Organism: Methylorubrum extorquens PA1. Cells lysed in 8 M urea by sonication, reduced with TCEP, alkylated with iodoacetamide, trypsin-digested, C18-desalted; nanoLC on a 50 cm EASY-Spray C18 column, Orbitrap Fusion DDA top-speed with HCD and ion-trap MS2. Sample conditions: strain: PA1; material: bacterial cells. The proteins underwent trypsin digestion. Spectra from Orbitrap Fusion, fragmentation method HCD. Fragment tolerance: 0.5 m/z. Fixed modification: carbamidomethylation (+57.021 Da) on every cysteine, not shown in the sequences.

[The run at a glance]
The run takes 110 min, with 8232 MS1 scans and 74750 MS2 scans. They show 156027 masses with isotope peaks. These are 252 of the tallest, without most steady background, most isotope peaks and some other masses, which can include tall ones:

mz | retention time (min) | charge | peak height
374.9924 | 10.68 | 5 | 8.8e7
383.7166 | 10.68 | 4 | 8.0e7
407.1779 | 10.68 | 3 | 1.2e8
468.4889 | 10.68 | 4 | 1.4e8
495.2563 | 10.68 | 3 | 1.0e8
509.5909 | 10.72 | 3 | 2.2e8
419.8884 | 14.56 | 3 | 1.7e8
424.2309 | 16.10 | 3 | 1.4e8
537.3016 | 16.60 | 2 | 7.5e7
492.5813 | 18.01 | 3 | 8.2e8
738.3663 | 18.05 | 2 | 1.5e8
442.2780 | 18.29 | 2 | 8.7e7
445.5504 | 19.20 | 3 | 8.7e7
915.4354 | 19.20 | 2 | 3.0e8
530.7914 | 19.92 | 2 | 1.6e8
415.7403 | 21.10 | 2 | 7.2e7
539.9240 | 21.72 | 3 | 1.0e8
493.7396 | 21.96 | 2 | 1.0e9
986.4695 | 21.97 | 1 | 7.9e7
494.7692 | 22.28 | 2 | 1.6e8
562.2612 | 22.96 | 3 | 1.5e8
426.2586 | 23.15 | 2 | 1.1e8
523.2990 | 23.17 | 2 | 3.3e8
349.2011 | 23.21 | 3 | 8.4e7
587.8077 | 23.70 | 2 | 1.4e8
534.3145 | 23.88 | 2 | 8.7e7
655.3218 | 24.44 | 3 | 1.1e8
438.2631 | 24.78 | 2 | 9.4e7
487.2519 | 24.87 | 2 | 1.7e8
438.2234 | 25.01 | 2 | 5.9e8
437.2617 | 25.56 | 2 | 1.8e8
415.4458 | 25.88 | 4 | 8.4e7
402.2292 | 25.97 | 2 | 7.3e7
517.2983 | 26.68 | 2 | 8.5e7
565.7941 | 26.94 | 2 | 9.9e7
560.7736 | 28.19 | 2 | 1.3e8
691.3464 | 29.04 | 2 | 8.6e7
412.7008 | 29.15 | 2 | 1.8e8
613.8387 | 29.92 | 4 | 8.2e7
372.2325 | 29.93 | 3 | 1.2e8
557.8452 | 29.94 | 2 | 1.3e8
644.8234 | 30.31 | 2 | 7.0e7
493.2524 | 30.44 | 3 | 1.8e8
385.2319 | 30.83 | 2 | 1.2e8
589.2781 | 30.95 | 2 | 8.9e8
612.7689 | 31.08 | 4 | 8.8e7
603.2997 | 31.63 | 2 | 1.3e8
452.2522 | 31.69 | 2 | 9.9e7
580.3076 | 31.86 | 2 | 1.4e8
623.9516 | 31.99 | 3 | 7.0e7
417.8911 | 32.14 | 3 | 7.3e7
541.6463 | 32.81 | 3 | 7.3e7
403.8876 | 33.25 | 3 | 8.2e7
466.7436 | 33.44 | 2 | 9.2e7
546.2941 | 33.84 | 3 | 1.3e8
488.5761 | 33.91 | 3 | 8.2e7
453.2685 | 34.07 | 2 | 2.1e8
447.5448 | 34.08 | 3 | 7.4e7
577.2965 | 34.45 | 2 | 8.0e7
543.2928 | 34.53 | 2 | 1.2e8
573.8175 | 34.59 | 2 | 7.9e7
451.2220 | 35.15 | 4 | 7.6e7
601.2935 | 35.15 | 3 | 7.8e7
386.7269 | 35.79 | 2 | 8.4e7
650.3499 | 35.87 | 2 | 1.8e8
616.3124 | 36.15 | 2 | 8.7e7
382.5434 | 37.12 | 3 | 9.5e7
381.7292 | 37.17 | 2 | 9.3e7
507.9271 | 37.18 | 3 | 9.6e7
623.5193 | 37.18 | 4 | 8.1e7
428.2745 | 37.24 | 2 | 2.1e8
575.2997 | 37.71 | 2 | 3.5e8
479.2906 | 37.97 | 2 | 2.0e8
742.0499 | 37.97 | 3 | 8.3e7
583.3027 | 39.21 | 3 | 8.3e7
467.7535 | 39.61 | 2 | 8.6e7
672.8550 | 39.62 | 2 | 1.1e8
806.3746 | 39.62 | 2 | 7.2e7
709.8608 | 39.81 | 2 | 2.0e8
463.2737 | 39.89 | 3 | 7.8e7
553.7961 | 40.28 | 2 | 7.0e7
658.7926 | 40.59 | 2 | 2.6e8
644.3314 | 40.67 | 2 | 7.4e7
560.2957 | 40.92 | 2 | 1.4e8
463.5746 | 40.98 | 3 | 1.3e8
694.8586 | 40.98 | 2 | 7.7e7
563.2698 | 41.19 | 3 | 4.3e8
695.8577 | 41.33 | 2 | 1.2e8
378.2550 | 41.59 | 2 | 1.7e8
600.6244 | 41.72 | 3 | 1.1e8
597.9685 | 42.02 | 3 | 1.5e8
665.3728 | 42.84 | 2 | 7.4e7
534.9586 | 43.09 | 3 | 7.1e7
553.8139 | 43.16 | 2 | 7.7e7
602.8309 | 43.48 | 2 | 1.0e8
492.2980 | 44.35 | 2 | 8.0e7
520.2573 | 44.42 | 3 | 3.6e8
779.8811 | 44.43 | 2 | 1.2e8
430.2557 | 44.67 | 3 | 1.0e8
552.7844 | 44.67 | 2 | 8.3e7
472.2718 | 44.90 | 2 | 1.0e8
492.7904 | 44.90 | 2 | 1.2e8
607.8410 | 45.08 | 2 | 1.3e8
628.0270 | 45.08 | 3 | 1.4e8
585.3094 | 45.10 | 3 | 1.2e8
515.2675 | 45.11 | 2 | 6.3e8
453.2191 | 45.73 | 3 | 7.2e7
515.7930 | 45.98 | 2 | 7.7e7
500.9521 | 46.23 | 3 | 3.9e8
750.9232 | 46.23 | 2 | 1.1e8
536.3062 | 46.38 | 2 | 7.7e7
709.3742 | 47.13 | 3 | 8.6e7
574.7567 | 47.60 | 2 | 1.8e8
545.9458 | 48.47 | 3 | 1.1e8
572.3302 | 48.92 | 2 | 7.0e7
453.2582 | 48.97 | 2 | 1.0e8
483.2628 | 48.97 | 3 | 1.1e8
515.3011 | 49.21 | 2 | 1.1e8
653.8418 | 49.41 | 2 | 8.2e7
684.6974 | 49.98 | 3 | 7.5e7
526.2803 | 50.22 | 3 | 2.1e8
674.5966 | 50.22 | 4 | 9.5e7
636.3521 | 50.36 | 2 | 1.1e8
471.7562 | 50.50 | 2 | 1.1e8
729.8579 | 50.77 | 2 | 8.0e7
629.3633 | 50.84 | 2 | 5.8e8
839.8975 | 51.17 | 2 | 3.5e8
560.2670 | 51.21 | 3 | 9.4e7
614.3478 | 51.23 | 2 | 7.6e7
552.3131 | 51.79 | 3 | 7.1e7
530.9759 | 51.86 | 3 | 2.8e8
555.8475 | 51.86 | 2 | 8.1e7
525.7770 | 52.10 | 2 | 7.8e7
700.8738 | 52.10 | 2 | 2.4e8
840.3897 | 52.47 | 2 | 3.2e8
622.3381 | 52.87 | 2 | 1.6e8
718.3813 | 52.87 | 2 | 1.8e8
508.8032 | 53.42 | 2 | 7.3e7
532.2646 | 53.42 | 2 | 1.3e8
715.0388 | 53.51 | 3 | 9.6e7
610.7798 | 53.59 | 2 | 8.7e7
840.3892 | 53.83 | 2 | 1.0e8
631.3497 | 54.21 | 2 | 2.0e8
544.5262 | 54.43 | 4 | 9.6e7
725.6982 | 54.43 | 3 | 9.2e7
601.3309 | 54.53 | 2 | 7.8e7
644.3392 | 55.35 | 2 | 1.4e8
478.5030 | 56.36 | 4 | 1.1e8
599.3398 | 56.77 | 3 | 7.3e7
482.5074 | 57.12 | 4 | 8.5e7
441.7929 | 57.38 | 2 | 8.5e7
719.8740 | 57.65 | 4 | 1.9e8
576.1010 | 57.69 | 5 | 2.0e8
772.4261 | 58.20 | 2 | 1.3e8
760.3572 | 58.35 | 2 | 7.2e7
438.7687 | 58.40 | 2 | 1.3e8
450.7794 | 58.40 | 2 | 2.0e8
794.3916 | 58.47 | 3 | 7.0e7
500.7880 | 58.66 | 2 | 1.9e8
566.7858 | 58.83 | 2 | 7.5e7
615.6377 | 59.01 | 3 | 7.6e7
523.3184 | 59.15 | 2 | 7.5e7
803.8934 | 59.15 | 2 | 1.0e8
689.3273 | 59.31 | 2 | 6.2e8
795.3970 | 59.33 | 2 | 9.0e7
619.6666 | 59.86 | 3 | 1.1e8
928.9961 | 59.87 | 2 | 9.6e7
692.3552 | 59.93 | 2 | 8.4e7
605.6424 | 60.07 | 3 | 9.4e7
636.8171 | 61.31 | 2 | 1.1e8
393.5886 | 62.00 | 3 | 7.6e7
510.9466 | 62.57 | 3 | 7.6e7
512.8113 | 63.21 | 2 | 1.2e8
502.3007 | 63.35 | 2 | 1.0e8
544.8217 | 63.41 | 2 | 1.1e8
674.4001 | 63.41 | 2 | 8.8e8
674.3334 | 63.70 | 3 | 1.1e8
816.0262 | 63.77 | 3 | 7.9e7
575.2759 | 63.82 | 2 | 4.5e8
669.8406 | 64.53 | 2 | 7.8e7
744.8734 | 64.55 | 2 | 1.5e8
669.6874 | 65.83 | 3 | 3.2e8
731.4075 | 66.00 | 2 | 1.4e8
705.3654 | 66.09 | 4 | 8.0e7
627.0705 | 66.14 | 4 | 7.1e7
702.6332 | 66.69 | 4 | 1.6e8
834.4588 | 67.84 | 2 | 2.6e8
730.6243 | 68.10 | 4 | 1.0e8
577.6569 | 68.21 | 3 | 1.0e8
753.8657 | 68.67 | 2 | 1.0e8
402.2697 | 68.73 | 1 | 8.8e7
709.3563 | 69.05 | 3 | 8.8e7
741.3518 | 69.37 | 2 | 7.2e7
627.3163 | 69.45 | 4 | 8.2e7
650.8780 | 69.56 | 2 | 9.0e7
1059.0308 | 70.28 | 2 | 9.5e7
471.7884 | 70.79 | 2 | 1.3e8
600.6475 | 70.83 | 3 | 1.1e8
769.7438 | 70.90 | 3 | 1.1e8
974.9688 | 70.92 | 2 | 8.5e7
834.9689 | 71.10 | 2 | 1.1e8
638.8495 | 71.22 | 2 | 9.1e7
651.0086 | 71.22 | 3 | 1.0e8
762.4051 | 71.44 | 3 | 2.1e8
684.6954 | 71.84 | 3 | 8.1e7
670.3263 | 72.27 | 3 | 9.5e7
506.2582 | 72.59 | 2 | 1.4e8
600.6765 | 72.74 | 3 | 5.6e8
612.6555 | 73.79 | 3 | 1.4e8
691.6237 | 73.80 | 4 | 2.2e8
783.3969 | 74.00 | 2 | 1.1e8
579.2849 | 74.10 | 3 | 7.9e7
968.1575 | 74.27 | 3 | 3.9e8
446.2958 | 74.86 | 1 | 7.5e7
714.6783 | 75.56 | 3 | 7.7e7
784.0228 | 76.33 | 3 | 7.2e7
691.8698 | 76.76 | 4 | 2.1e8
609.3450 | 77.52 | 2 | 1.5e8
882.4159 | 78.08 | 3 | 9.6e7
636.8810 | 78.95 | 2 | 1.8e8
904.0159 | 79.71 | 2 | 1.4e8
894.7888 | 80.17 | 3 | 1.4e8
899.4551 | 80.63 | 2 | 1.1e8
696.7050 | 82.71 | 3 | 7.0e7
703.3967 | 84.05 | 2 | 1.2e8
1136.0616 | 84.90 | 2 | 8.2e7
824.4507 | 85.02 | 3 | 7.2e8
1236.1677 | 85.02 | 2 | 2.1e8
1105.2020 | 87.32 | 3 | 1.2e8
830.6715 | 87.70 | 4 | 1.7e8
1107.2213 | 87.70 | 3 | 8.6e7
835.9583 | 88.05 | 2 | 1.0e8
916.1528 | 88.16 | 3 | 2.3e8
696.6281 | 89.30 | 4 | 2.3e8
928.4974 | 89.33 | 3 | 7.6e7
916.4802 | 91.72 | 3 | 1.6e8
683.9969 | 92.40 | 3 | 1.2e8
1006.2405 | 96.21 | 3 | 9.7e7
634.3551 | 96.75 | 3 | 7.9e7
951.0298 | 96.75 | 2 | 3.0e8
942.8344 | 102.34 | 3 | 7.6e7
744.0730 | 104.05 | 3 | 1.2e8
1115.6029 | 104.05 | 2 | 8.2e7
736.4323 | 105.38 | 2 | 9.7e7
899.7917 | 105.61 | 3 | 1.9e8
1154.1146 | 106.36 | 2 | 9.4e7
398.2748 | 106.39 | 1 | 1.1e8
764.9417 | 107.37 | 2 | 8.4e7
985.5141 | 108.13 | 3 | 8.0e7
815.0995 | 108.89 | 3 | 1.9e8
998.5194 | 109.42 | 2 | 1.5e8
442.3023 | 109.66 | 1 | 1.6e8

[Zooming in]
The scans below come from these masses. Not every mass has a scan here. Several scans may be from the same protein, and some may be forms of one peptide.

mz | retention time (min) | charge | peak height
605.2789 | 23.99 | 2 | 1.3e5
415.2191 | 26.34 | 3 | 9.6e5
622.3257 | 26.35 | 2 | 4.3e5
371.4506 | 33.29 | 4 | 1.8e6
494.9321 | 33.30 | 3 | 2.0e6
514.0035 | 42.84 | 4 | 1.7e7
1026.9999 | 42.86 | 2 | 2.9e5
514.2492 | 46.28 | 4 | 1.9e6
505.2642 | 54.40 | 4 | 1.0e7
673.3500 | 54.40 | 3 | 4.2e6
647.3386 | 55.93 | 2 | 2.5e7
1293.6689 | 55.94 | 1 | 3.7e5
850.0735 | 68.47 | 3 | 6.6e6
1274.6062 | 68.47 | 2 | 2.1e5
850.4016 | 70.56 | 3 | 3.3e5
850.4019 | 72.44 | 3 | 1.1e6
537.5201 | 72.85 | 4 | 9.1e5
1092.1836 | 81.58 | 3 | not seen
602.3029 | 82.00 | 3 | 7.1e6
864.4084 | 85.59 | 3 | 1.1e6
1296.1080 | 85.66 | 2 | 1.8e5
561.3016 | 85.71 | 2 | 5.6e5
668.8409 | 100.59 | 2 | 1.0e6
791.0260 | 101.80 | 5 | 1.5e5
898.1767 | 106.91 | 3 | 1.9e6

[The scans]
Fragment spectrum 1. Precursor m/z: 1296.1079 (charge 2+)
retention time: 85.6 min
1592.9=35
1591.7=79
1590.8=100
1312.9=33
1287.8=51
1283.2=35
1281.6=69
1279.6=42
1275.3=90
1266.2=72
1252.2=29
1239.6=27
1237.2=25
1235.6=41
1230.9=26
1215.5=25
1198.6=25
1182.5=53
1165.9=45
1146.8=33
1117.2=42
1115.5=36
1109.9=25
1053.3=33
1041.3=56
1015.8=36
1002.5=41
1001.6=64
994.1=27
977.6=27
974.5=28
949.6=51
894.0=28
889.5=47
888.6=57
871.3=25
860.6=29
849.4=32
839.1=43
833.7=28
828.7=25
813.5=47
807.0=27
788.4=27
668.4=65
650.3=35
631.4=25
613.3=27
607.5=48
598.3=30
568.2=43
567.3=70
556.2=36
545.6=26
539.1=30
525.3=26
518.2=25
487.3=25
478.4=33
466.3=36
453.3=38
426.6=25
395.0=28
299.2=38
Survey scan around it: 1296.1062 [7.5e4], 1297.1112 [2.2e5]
Shortlist:
- [+43.0058]-AWHETYGLPVLVTNCSNNYGPR	0.25
Matched peaks:
y10	1182.5
y11	1281.6
y14	1590.8
b4	567.3
b5	668.4
b8	1001.6
b5-H2O	650.3
b8 iso1	1002.5
y14 iso1	1591.7

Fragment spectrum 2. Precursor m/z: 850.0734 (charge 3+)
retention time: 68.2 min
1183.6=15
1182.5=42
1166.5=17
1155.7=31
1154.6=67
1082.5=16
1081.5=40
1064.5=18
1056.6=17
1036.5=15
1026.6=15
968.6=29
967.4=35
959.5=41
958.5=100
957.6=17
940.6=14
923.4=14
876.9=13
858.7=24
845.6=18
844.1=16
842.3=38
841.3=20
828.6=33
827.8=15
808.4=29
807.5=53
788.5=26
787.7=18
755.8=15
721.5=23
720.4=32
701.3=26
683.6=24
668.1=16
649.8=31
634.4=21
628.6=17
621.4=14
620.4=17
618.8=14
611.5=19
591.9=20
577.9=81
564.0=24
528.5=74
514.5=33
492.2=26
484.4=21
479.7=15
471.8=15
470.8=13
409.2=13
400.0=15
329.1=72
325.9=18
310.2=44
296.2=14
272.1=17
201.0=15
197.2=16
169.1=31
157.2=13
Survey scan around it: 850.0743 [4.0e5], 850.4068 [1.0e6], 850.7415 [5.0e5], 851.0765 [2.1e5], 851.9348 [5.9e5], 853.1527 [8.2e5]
Shortlist:
- AWHETYGLPVLVTNCSNNYGPR	0.99
Matched peaks:
y2	272.1
y3	329.1
y4	492.2
y6	720.4
y7	807.5
y8	967.4
y8++	484.4
y9	1081.5
y10	1182.5
y10++	591.9
b6	788.5
b7	845.6
b8	958.5
b8++	479.7
b9++	528.5
b10	1154.6
b10++	577.9
b11++	634.4
y1-H2O	157.2
y9-NH3	1064.5
b8-H2O	940.6
y7 iso1	808.4
b8 iso1	959.5
y9 iso1	1082.5
b10 iso1	1155.7
y10 iso1	1183.6

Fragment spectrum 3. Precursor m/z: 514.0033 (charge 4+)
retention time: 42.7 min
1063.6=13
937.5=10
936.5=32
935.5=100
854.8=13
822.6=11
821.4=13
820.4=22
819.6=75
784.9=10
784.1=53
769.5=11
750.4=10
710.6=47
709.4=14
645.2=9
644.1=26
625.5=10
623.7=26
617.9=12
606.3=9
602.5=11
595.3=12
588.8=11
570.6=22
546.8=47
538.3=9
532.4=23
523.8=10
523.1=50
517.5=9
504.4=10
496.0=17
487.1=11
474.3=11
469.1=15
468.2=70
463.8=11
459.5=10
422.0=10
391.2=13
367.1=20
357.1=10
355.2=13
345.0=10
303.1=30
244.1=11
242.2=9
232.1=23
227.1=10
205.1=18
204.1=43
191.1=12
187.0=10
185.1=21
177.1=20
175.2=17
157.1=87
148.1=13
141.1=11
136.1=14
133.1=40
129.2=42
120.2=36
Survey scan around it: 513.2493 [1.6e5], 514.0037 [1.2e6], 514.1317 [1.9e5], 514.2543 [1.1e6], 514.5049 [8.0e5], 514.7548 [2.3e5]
Shortlist:
- ALCAAFDQLKPENGPHER	0.99
Matched peaks:
y1	175.2
y4	538.3
y5	595.3
y6	709.4
y8	935.5
y9	1063.6
y9++	532.4
y10++	588.8
y12++	710.6
y13++	784.1
y13+++	523.1
y14++	819.6
y14+++	546.8
y15++	854.8
b2	185.1
b3	345.0
b9++	496.0
a6	606.3
a2 or y1-H2O	157.1
y6++ or y9+++	355.2
y8++ or y12-H2O+++	468.2
immonium F	120.2
y8 iso1	936.5

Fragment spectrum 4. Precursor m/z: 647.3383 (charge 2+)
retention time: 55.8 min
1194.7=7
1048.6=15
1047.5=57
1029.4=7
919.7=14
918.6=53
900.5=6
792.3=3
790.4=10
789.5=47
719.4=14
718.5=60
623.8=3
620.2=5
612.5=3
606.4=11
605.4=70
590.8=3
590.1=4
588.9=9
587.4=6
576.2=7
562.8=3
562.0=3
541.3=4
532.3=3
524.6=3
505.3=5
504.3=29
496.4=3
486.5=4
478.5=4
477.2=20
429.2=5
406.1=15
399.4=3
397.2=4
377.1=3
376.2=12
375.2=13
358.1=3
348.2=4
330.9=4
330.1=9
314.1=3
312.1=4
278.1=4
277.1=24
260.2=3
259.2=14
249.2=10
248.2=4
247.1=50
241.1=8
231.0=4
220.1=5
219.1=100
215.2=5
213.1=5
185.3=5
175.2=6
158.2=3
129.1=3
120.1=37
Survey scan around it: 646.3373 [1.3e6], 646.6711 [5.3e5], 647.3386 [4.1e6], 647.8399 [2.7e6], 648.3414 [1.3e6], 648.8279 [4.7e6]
Shortlist:
- VFEEALTETVR	0.99
Matched peaks:
y1	175.2
y3	375.2
y4	504.3
y5	605.4
y6	718.5
y7	789.5
y8	918.6
y9	1047.5
y10	1194.7
b2	247.1
b5	576.2
y1-NH3	158.2
y5-H2O	587.4
y8-H2O	900.5
y9-H2O	1029.4
y10-H2O++	588.9
a2	219.1
a3	348.2
a4	477.2
immonium F	120.1
y5 iso1	606.4
y6 iso1	719.4
y8 iso1	919.7
y9 iso1	1048.6

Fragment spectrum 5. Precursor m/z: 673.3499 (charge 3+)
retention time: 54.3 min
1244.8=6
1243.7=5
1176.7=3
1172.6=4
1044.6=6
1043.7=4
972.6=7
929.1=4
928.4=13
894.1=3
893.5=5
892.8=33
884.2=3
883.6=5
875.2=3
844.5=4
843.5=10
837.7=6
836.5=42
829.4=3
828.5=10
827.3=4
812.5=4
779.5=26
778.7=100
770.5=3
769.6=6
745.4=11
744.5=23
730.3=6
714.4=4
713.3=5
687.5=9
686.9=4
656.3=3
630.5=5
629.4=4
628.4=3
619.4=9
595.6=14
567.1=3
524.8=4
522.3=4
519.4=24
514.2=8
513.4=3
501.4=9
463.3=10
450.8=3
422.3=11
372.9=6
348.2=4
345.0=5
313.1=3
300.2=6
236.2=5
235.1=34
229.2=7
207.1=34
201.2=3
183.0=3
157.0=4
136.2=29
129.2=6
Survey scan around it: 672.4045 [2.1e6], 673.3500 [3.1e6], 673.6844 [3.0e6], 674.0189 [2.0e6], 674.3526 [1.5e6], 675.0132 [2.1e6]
Shortlist:
- YAIDPSKAEAEVGWRPTK	0.99
Matched peaks:
y4	501.4
y5	687.5
y6	744.5
y6++	372.9
y7	843.5
y7++	422.3
y8	972.6
y9	1043.7
y9++	522.3
y10	1172.6
y11	1243.7
y14++	778.7
y14+++	519.4
y16++	892.8
y16+++	595.6
y17++	928.4
b2	235.1
b3	348.2
b4	463.3
y1-H2O	129.2
a2	207.1
y17+++ or a6	619.4
b8-H2O or b15-H2O++	828.5
immonium Y	136.2
y6 iso1	745.4
y7 iso1	844.5

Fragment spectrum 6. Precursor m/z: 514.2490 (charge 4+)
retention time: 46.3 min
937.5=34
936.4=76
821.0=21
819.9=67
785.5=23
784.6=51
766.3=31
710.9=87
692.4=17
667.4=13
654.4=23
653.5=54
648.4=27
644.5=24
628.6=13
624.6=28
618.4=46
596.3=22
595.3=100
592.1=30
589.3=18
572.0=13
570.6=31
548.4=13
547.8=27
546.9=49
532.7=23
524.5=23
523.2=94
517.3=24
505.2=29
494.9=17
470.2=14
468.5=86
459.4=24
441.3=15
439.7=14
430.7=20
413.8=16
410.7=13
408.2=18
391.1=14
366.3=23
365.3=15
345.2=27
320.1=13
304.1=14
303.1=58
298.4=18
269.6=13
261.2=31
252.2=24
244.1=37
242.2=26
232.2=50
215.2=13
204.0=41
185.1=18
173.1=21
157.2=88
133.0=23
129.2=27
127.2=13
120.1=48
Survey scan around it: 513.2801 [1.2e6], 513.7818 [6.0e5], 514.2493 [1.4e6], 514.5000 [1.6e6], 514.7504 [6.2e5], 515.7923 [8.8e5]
Compared with scan 3, this peptide measures about 0.98 Da heavier. The peaks in common include that scan's b2, b3, y5, y9++, y10++, y12++ and y14++.
Shortlist:
- ALCAAFDQLKPEN[+0.9840]GPHER	0.95
Matched peaks:
y3	441.3
y4++	269.6
y5	595.3
y5++	298.4
y8	936.4
y9++	532.7
y10++	589.3
y11++	653.5
y12++	710.9
y13++	784.6
y14++	819.9
y15+++	570.6
b2	185.1
b3	345.2
y6-H2O	692.4
a2 or y1-H2O	157.2
immonium F	120.1
y5 iso1	596.3
y8 iso1	937.5

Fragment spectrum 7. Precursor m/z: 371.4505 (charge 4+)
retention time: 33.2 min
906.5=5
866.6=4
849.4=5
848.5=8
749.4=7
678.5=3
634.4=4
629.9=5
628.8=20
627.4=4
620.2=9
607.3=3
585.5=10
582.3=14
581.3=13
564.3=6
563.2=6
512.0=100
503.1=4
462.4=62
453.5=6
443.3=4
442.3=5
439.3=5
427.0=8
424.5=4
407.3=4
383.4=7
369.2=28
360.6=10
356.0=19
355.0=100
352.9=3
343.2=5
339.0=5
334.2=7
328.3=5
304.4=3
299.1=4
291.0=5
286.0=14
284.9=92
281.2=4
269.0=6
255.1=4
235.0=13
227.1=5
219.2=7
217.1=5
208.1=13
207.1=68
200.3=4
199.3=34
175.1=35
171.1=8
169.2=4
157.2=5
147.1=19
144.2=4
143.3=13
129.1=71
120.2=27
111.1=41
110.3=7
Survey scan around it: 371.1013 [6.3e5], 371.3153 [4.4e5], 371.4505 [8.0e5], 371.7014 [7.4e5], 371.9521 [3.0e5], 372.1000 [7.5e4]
Shortlist:
- LISFVADRPGHDR	0.99
Matched peaks:
y1	175.1
y5	581.3
y6++	369.2
y7+++	284.9
y8++	462.4
y9++	512.0
y10++	585.5
y11++	628.8
b2	227.1
y5-NH3	564.3
a2	199.3
y6-H2O++ or y6-NH3++	360.6
y11-H2O++ or y11-NH3++	620.2
immonium F	120.2

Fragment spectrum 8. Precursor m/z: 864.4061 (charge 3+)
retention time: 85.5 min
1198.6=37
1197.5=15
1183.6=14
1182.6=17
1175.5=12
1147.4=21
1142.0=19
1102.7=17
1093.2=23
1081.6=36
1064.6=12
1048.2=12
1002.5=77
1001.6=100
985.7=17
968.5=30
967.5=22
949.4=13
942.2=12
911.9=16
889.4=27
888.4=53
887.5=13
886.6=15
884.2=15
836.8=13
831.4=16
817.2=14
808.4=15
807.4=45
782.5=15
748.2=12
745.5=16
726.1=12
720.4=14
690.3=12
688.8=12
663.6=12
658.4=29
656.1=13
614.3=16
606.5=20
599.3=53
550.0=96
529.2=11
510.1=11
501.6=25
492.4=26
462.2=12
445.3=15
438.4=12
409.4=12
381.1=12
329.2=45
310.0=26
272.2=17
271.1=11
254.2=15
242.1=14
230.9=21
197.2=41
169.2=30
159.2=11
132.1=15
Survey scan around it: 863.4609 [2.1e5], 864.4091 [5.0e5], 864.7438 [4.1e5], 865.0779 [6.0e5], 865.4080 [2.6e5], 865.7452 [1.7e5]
Relative to scan 2, the neutral mass is about 43.00 Da heavier. The peaks in common include that scan's y2, y3, y4, y6, y7, y8, y9 and y10. Shifted by that mass, divided by the ion's charge: scan 2's b6 to 831.4, b7 to 888.4, b8 to 1001.6, b8++ to 501.6, b9++ to 550.0.
Shortlist:
- [+43.0058]-AWHETYGLPVLVTNCSNNYGPR	0.60
Matched peaks:
y2	272.2
y3	329.2
y4	492.4
y5	606.5
y6	720.4
y7	807.4
y8	967.5
y9	1081.6
y10	1182.6
b3	438.4
b6	831.4
b7	888.4
b8	1001.6
b8++	501.6
b9++	550.0
b10	1197.5
b10++	599.3
b11++	656.1
y2-H2O	254.2
y8-H2O	949.4
b15-H2O++	884.2
immonium W	159.2
y7 iso1	808.4
b7 iso1	889.4
b8 iso1	1002.5
y10 iso1	1183.6

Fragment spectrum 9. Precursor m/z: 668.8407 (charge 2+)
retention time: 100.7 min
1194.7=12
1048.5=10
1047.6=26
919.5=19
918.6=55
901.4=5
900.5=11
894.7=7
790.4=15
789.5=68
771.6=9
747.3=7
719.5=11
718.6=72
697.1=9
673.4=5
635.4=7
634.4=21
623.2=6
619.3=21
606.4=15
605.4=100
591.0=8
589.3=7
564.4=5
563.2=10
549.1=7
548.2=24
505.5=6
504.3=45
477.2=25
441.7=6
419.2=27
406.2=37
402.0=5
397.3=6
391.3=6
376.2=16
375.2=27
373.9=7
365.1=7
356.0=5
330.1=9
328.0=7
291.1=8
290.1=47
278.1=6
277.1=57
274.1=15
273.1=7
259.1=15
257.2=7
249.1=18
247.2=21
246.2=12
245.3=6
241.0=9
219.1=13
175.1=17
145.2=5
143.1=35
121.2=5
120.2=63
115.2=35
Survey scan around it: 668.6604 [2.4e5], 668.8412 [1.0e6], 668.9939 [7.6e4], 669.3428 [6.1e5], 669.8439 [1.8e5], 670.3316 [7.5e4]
Against scan 4, the neutral mass is about 43.00 Da heavier. The peaks in common include scan 4's y3, y4, y5, y6, y7, y8, y9 and y10. Shifted by that mass: that scan's b2 to 290.1, b5 to 619.3.
Shortlist:
- [+43.0058]-VFEEALTETVR	0.90
Matched peaks:
y1	175.1
y2	274.1
y3	375.2
y4	504.3
y5	605.4
y6	718.6
y7	789.5
y8	918.6
y9	1047.6
y10	1194.7
b1	143.1
b2	290.1
b3	419.2
b4	548.2
b5	619.3
y2-NH3	257.2
y7-H2O	771.6
y8-H2O	900.5
b2-NH3	273.1
a1	115.2
a3	391.3
immonium F	120.2
y4 iso1	505.5
b4 iso1	549.1
y5 iso1	606.4
y6 iso1	719.5
y7 iso1	790.4
y8 iso1	919.5
y9 iso1	1048.5

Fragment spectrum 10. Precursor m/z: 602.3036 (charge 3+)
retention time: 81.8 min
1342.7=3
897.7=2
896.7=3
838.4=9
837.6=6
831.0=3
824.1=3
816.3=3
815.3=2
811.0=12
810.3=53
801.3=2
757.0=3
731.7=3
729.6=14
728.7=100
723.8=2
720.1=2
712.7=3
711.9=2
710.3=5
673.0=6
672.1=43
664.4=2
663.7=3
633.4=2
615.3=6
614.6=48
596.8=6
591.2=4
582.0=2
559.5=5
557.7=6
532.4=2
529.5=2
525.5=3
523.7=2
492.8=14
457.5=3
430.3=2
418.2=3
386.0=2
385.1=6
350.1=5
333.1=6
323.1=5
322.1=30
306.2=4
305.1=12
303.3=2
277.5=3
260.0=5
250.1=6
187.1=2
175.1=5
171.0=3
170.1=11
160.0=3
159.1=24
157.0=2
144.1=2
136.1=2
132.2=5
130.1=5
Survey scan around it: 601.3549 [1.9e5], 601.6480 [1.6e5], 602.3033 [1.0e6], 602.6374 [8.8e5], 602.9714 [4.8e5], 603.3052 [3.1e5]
Shortlist:
- WYLDNEAWWRPIR	0.99
Matched peaks:
y1	175.1
y3	385.1
y6+++	305.1
y7++	492.8
y9++	614.6
y10	1342.7
y10++	672.1
y11++	728.7
y12++	810.3
b2	350.1
y1-H2O	157.0
y5-NH3	710.3
a2	322.1
immonium Y	136.1
immonium W	159.1

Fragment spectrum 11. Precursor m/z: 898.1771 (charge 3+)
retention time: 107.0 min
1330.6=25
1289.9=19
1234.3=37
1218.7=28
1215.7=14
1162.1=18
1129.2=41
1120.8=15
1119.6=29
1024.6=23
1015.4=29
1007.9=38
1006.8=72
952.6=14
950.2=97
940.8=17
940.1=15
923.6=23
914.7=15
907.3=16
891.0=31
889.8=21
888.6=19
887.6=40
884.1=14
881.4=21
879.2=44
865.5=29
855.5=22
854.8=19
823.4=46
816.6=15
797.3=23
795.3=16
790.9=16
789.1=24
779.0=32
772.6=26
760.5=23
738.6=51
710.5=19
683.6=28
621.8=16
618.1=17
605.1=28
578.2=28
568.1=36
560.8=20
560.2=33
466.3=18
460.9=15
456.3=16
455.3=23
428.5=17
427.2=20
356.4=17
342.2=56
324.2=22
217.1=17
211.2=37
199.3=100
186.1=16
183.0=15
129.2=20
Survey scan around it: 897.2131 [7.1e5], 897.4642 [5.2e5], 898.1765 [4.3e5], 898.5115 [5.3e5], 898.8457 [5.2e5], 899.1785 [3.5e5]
Shortlist:
- LIPLMILAALEGKPLPVYGDGLNER	0.90
Matched peaks:
y7	760.5
y8	923.6
y10	1119.6
y10++	560.2
y16++	879.2
y17++	914.7
y18++	950.2
y19++	1006.8
b3	324.2
b5	568.1
b8	865.5
a2	199.3
y10 iso1	1120.8

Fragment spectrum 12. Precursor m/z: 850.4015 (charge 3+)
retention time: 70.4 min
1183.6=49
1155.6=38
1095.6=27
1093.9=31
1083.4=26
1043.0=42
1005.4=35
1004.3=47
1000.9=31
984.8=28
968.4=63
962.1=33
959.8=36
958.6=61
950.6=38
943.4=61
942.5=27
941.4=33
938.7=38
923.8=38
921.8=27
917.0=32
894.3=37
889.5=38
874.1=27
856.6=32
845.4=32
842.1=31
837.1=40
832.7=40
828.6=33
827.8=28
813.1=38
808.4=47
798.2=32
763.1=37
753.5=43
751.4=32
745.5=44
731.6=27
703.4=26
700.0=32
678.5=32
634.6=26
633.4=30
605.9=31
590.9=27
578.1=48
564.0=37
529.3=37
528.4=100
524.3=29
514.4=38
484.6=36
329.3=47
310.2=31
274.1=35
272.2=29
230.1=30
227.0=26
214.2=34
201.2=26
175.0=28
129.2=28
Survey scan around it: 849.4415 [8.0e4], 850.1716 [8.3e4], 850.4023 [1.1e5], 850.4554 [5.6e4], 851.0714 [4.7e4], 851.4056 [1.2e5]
Relative to scan 2, the neutral mass is about 0.98 Da heavier. The peaks in common include that scan's b7, b8, b9++, b10++, y2 and y3.
Shortlist:
- AWHETYGLPVLVTNCSN[+0.9840]NYGPR	0.75
- AWHETYGLPVLVTNCSNN[+0.9840]YGPR	0.15
These differ only in where the modification sits.
Matched peaks, taking the likeliest candidate:
y1	175.0
y2	272.2
y3	329.3
y7	808.4
y8	968.4
y10	1183.6
b4	524.3
b7	845.4
b8	958.6
b9++	528.4
b10++	578.1
y6-H2O	703.4
a2	230.1

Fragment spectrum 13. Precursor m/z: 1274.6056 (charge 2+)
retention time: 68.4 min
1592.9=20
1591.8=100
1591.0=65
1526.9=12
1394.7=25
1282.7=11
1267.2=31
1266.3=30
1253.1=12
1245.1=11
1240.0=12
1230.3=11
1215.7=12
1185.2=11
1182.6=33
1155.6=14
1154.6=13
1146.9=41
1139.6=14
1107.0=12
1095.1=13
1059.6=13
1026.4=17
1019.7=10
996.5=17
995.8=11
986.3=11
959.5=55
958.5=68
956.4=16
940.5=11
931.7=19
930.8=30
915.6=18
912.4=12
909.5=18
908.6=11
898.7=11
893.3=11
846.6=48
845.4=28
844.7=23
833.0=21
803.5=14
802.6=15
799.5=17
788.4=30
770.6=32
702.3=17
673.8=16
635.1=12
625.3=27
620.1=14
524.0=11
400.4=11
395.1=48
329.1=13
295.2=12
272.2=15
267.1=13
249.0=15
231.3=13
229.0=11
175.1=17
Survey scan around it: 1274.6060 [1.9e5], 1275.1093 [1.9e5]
The same neutral mass as scan 2, in a different charge state and at about the same time. Shared peaks include that scan's b6, b7, b8, b10, y2 and y10.
Shortlist:
- AWHETYGLPVLVTNCSNNYGPR	0.99
Matched peaks:
y1	175.1
y2	272.2
y10	1182.6
y12	1394.7
y14	1591.0
b3	395.1
b5	625.3
b6	788.4
b7	845.4
b8	958.5
b10	1154.6
y21-H2O++	1230.3
b8-H2O	940.5

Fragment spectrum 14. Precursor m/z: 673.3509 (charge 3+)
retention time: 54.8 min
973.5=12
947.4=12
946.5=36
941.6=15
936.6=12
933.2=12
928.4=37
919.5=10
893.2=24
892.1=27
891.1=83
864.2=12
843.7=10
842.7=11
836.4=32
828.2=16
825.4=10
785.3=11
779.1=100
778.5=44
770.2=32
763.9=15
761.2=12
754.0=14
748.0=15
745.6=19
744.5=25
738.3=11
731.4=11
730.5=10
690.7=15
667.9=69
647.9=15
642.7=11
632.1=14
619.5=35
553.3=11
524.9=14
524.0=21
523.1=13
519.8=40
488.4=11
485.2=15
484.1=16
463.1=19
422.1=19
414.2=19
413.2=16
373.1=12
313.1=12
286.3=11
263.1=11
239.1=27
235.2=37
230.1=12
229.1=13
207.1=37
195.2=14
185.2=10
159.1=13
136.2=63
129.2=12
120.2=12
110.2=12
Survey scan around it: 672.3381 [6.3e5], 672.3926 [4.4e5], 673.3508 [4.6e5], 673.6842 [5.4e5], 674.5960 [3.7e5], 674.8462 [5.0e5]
Same precursor as scan 5 and at about the same time. Recurring here: scan 5's b2, b4, y6, y14++, y14+++ and y17++.
Shortlist:
- YAIDPSKAEAEVGWRPTK	0.99
Matched peaks:
y6	744.5
y14++	778.5
y14+++	519.8
y15++	836.4
y17++	928.4
b2	235.2
b4	463.1
b9++	488.4
b10++	524.0
b17++	936.6
y1-H2O	129.2
a2	207.1
immonium Y	136.2
immonium W	159.1

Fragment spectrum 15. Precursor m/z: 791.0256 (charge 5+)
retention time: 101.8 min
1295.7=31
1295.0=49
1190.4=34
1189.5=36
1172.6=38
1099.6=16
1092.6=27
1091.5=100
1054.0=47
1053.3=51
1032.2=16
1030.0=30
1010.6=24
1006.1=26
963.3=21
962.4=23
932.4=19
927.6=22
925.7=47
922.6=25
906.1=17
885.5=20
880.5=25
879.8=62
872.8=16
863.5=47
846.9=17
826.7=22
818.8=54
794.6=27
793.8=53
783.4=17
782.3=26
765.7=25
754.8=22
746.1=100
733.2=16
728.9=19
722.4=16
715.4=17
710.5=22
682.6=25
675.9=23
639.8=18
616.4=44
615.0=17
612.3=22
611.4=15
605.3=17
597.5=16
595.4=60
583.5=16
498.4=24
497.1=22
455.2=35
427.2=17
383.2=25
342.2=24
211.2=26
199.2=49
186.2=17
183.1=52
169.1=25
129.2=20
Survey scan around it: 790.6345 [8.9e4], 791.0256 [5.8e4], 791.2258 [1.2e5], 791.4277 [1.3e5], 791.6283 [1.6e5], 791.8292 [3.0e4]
Shortlist:
- LIPLMILAALEGKPLPVYGDGLNERDWIHVEDHAR	0.90
Matched peaks:
y3	383.2
y4	498.4
y7	863.5
y18++	1091.5
y20++	1189.5
y20+++	793.8
y22++	1295.0
y26+++	1006.1
y31+++	1172.6
b13++	682.6
b17++	885.5
b20++	1053.3
a2	199.2

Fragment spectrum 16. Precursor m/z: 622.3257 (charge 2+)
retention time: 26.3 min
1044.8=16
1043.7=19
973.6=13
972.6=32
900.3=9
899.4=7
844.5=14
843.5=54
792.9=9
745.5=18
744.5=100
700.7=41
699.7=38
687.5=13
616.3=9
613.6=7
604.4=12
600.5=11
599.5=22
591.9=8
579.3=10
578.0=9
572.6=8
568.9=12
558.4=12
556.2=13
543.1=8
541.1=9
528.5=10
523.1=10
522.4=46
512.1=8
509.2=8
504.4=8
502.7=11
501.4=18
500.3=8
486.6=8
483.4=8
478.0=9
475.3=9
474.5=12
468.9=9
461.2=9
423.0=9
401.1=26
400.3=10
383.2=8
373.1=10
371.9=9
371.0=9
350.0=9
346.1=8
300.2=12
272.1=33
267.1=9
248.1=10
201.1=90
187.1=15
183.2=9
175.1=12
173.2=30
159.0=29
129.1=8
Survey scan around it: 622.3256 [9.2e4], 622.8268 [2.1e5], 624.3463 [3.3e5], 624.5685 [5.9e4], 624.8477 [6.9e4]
Against scan 5, the neutral mass is about 774.39 Da lighter. Shared peaks include scan 5's y4, y5, y6, y7, y8, y9 and y9++.
Shortlist:
- AEAEVGWRPTK	0.99
Matched peaks:
y2	248.1
y4	501.4
y5	687.5
y6	744.5
y7	843.5
y8	972.6
y9	1043.7
y9++	522.4
b2	201.1
b3	272.1
b4	401.1
b5	500.3
b8	899.4
y1-H2O	129.1
y4-H2O	483.4
b2-H2O	183.2
b4-H2O	383.2
a2	173.2
y6++ or a4	373.1
precursor-H2O++	613.6
immonium W	159.0
y6 iso1	745.5
y7 iso1	844.5
y8 iso1	973.6
y9 iso1	1044.8

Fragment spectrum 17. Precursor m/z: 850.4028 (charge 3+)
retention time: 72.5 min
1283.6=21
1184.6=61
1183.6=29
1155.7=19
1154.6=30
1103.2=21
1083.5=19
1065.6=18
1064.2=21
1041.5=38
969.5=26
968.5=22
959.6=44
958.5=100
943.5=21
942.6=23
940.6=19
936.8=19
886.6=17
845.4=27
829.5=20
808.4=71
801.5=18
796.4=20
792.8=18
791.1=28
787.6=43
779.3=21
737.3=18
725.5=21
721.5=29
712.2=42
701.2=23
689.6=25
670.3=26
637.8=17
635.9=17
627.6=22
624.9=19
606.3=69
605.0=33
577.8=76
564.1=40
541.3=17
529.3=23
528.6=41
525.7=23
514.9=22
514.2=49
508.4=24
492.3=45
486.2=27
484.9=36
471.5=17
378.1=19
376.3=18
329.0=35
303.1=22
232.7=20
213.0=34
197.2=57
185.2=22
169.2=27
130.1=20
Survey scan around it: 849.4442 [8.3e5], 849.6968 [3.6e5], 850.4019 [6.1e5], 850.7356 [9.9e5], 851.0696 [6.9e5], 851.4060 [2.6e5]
Relative to scan 2, the neutral mass is about 0.99 Da heavier. Recurring here: scan 2's b7, b8, b9++, b10, b10++ and y4.
Shortlist:
- AWHETYGLPVLVTNCSN[+0.9840]NYGPR	0.90
- AWHETYGLPVLVTNCSNN[+0.9840]YGPR	0.05
These differ only in where the modification sits.
Matched peaks, taking the likeliest candidate:
y4	492.3
y5	606.3
y6	721.5
y7	808.4
y8	968.5
y8++	484.9
y10	1183.6
y14++	796.4
b7	845.4
b8	958.5
b9++	528.6
b10	1154.6
b10++	577.8
y12-H2O++	689.6
b13-H2O++	725.5
b8 iso1	959.6
b10 iso1	1155.7

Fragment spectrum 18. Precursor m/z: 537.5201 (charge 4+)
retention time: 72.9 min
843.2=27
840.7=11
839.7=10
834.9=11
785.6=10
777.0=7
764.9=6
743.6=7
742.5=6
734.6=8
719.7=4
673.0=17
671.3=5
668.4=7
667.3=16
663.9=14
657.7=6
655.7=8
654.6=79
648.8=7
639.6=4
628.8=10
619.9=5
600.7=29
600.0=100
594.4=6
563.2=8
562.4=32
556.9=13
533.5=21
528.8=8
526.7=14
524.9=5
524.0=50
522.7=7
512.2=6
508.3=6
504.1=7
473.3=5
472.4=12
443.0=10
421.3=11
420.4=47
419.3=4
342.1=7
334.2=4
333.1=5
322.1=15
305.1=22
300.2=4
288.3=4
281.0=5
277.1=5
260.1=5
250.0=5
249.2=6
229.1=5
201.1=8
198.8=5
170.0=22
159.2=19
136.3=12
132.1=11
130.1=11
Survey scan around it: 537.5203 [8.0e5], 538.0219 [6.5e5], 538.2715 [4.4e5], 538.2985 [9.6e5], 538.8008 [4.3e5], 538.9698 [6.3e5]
Compared with scan 10, this peptide measures about 342.16 Da heavier. Moved by the same mass, divided by the ion's charge: that scan's y7++ to 663.9 (y10++ here), y9++ to 785.6 (y12++ here), y10++ to 843.2 (y13++ here).
Shortlist:
- WYLDNEAWWRPIREGR	0.50
Matched peaks:
y9++	628.8
y10++	663.9
y12++	785.6
y12+++	524.0
y13++	843.2
y13+++	562.4
y14+++	600.0
y15+++	654.6
a2	322.1
immonium Y	136.3
immonium W	159.2

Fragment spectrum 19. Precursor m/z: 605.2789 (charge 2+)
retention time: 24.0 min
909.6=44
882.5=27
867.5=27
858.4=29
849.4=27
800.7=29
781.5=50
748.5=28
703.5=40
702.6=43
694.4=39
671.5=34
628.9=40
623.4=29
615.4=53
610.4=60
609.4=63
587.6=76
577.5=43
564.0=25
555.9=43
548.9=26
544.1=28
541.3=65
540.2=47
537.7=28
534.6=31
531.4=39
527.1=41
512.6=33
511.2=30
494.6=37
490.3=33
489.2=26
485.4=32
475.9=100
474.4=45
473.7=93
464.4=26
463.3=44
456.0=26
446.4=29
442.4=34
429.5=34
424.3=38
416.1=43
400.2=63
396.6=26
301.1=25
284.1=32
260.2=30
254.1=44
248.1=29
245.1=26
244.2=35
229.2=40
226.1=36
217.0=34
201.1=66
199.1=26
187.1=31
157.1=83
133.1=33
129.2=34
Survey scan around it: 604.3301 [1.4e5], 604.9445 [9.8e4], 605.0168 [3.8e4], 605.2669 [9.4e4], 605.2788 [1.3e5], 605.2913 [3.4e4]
Shortlist:
- GNEQSAFTEAR	0.98
Matched peaks:
y5	623.4
y6	694.4
y7	781.5
y8	909.6
b3	301.1
y8-H2O++	446.4

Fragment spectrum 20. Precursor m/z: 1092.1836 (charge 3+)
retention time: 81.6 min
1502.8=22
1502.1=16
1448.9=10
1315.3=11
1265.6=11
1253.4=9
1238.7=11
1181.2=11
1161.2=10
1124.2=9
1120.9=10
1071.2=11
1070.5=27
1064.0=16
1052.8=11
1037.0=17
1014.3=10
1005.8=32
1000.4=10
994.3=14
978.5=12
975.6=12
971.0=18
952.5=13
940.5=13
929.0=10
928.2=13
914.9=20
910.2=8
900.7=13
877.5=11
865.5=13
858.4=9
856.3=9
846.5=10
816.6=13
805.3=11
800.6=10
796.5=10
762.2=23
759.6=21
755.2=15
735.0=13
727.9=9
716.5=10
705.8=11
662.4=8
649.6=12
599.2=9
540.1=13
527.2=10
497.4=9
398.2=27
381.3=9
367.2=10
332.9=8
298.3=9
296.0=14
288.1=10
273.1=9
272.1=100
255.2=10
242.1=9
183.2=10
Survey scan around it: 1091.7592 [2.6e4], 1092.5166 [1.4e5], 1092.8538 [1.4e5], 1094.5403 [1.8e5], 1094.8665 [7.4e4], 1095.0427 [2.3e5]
Shortlist:
- FLHVSTDEVYGSLPPDAFFTEESRYDPR	0.90
Matched peaks:
y2	272.1
y12++	759.6
y14++	865.5
y17++	1014.3
y19++	1124.2
y26+++	1005.8
b3	398.2
b4	497.4
b7	800.6
b13	1448.9
b17++	914.9
b26++	1502.1
y2-NH3	255.2

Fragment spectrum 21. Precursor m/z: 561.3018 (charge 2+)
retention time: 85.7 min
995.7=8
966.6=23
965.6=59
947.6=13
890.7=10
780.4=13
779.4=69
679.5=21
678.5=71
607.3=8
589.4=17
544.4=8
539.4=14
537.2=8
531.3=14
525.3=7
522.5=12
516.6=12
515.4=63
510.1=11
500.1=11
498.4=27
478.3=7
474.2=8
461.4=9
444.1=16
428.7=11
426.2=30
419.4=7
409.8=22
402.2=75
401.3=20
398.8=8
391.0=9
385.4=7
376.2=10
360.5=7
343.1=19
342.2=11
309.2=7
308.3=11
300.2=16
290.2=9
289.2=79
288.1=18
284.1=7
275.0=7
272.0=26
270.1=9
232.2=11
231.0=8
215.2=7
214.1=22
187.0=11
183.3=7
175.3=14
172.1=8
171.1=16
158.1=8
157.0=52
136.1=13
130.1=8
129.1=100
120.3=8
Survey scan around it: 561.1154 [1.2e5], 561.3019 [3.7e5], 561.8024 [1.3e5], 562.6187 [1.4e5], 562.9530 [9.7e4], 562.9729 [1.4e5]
Shortlist:
- [+43.0058]-LGETYLLGGR	0.90
Matched peaks:
y1	175.3
y2	232.2
y3	289.2
y4	402.2
y5	515.4
y6	678.5
y7	779.4
y9	965.6
b1	157.0
b2	214.1
b3	343.1
b4	444.1
b5	607.3
b9	947.6
y4-NH3	385.4
b4-H2O	426.2
b5-H2O	589.4
a1	129.1
immonium Y	136.1
y6 iso1	679.5
y7 iso1	780.4
y9 iso1	966.6

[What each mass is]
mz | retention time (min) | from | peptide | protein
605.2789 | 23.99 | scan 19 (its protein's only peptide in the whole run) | GNEQSAFTEAR | Putative metal-dependent phosphohydrolase (HD domain) (A0A2N9AME0) (rests on one peptide)
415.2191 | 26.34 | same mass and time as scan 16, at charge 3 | AEAEVGWRPTK | rffG
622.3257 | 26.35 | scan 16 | AEAEVGWRPTK | rffG
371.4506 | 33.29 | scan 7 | LISFVADRPGHDR | rffG
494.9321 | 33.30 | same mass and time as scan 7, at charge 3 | LISFVADRPGHDR | rffG
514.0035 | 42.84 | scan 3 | ALCAAFDQLKPENGPHER | rffG
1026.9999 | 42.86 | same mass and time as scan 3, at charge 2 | ALCAAFDQLKPENGPHER | rffG
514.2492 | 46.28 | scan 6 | ALCAAFDQLKPEN[+0.9840]GPHER | rffG
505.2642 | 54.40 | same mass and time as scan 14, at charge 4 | YAIDPSKAEAEVGWRPTK | rffG
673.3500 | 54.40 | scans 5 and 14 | YAIDPSKAEAEVGWRPTK | rffG
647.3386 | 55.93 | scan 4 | VFEEALTETVR | rffG
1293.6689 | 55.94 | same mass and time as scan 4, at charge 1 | VFEEALTETVR | rffG
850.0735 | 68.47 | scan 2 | AWHETYGLPVLVTNCSNNYGPR | rffG
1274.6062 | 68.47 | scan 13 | AWHETYGLPVLVTNCSNNYGPR | rffG
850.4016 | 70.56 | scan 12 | AWHETYGLPVLVTNCSN[+0.9840]NYGPR (site uncertain) | rffG
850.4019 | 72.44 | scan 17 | AWHETYGLPVLVTNCSN[+0.9840]NYGPR (site uncertain) | rffG
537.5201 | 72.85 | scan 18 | WYLDNEAWWRPIREGR (uncertain) | rffG, if the peptide is right
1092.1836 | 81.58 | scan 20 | FLHVSTDEVYGSLPPDAFFTEESRYDPR | rffG
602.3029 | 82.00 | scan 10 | WYLDNEAWWRPIR | rffG
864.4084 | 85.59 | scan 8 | [+43.0058]-AWHETYGLPVLVTNCSNNYGPR (uncertain) | rffG, if the peptide is right
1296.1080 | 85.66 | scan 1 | [+43.0058]-AWHETYGLPVLVTNCSNNYGPR (only a guess) | rffG, if the peptide is right
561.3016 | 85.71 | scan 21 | [+43.0058]-LGETYLLGGR | rffG
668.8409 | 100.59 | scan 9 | [+43.0058]-VFEEALTETVR | rffG
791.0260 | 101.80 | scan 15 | LIPLMILAALEGKPLPVYGDGLNERDWIHVEDHAR | rffG
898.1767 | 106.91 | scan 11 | LIPLMILAALEGKPLPVYGDGLNER | rffG

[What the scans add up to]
- Scans 2, 3, 4, 5, 6, 7, 9, 10, 11, 12, 13, 14, 15, 16, 17, 20 and 21: 11 peptides of dTDP-glucose 4,6-dehydratase (rffG, A0A2N9ARY7, Methylorubrum extorquens). These scans cover residues 128-155, 171-192, 198-232, 243-252, 263-293 and 295-336 of its 352 residues. Scans 1, 8 and 18 may belong here too.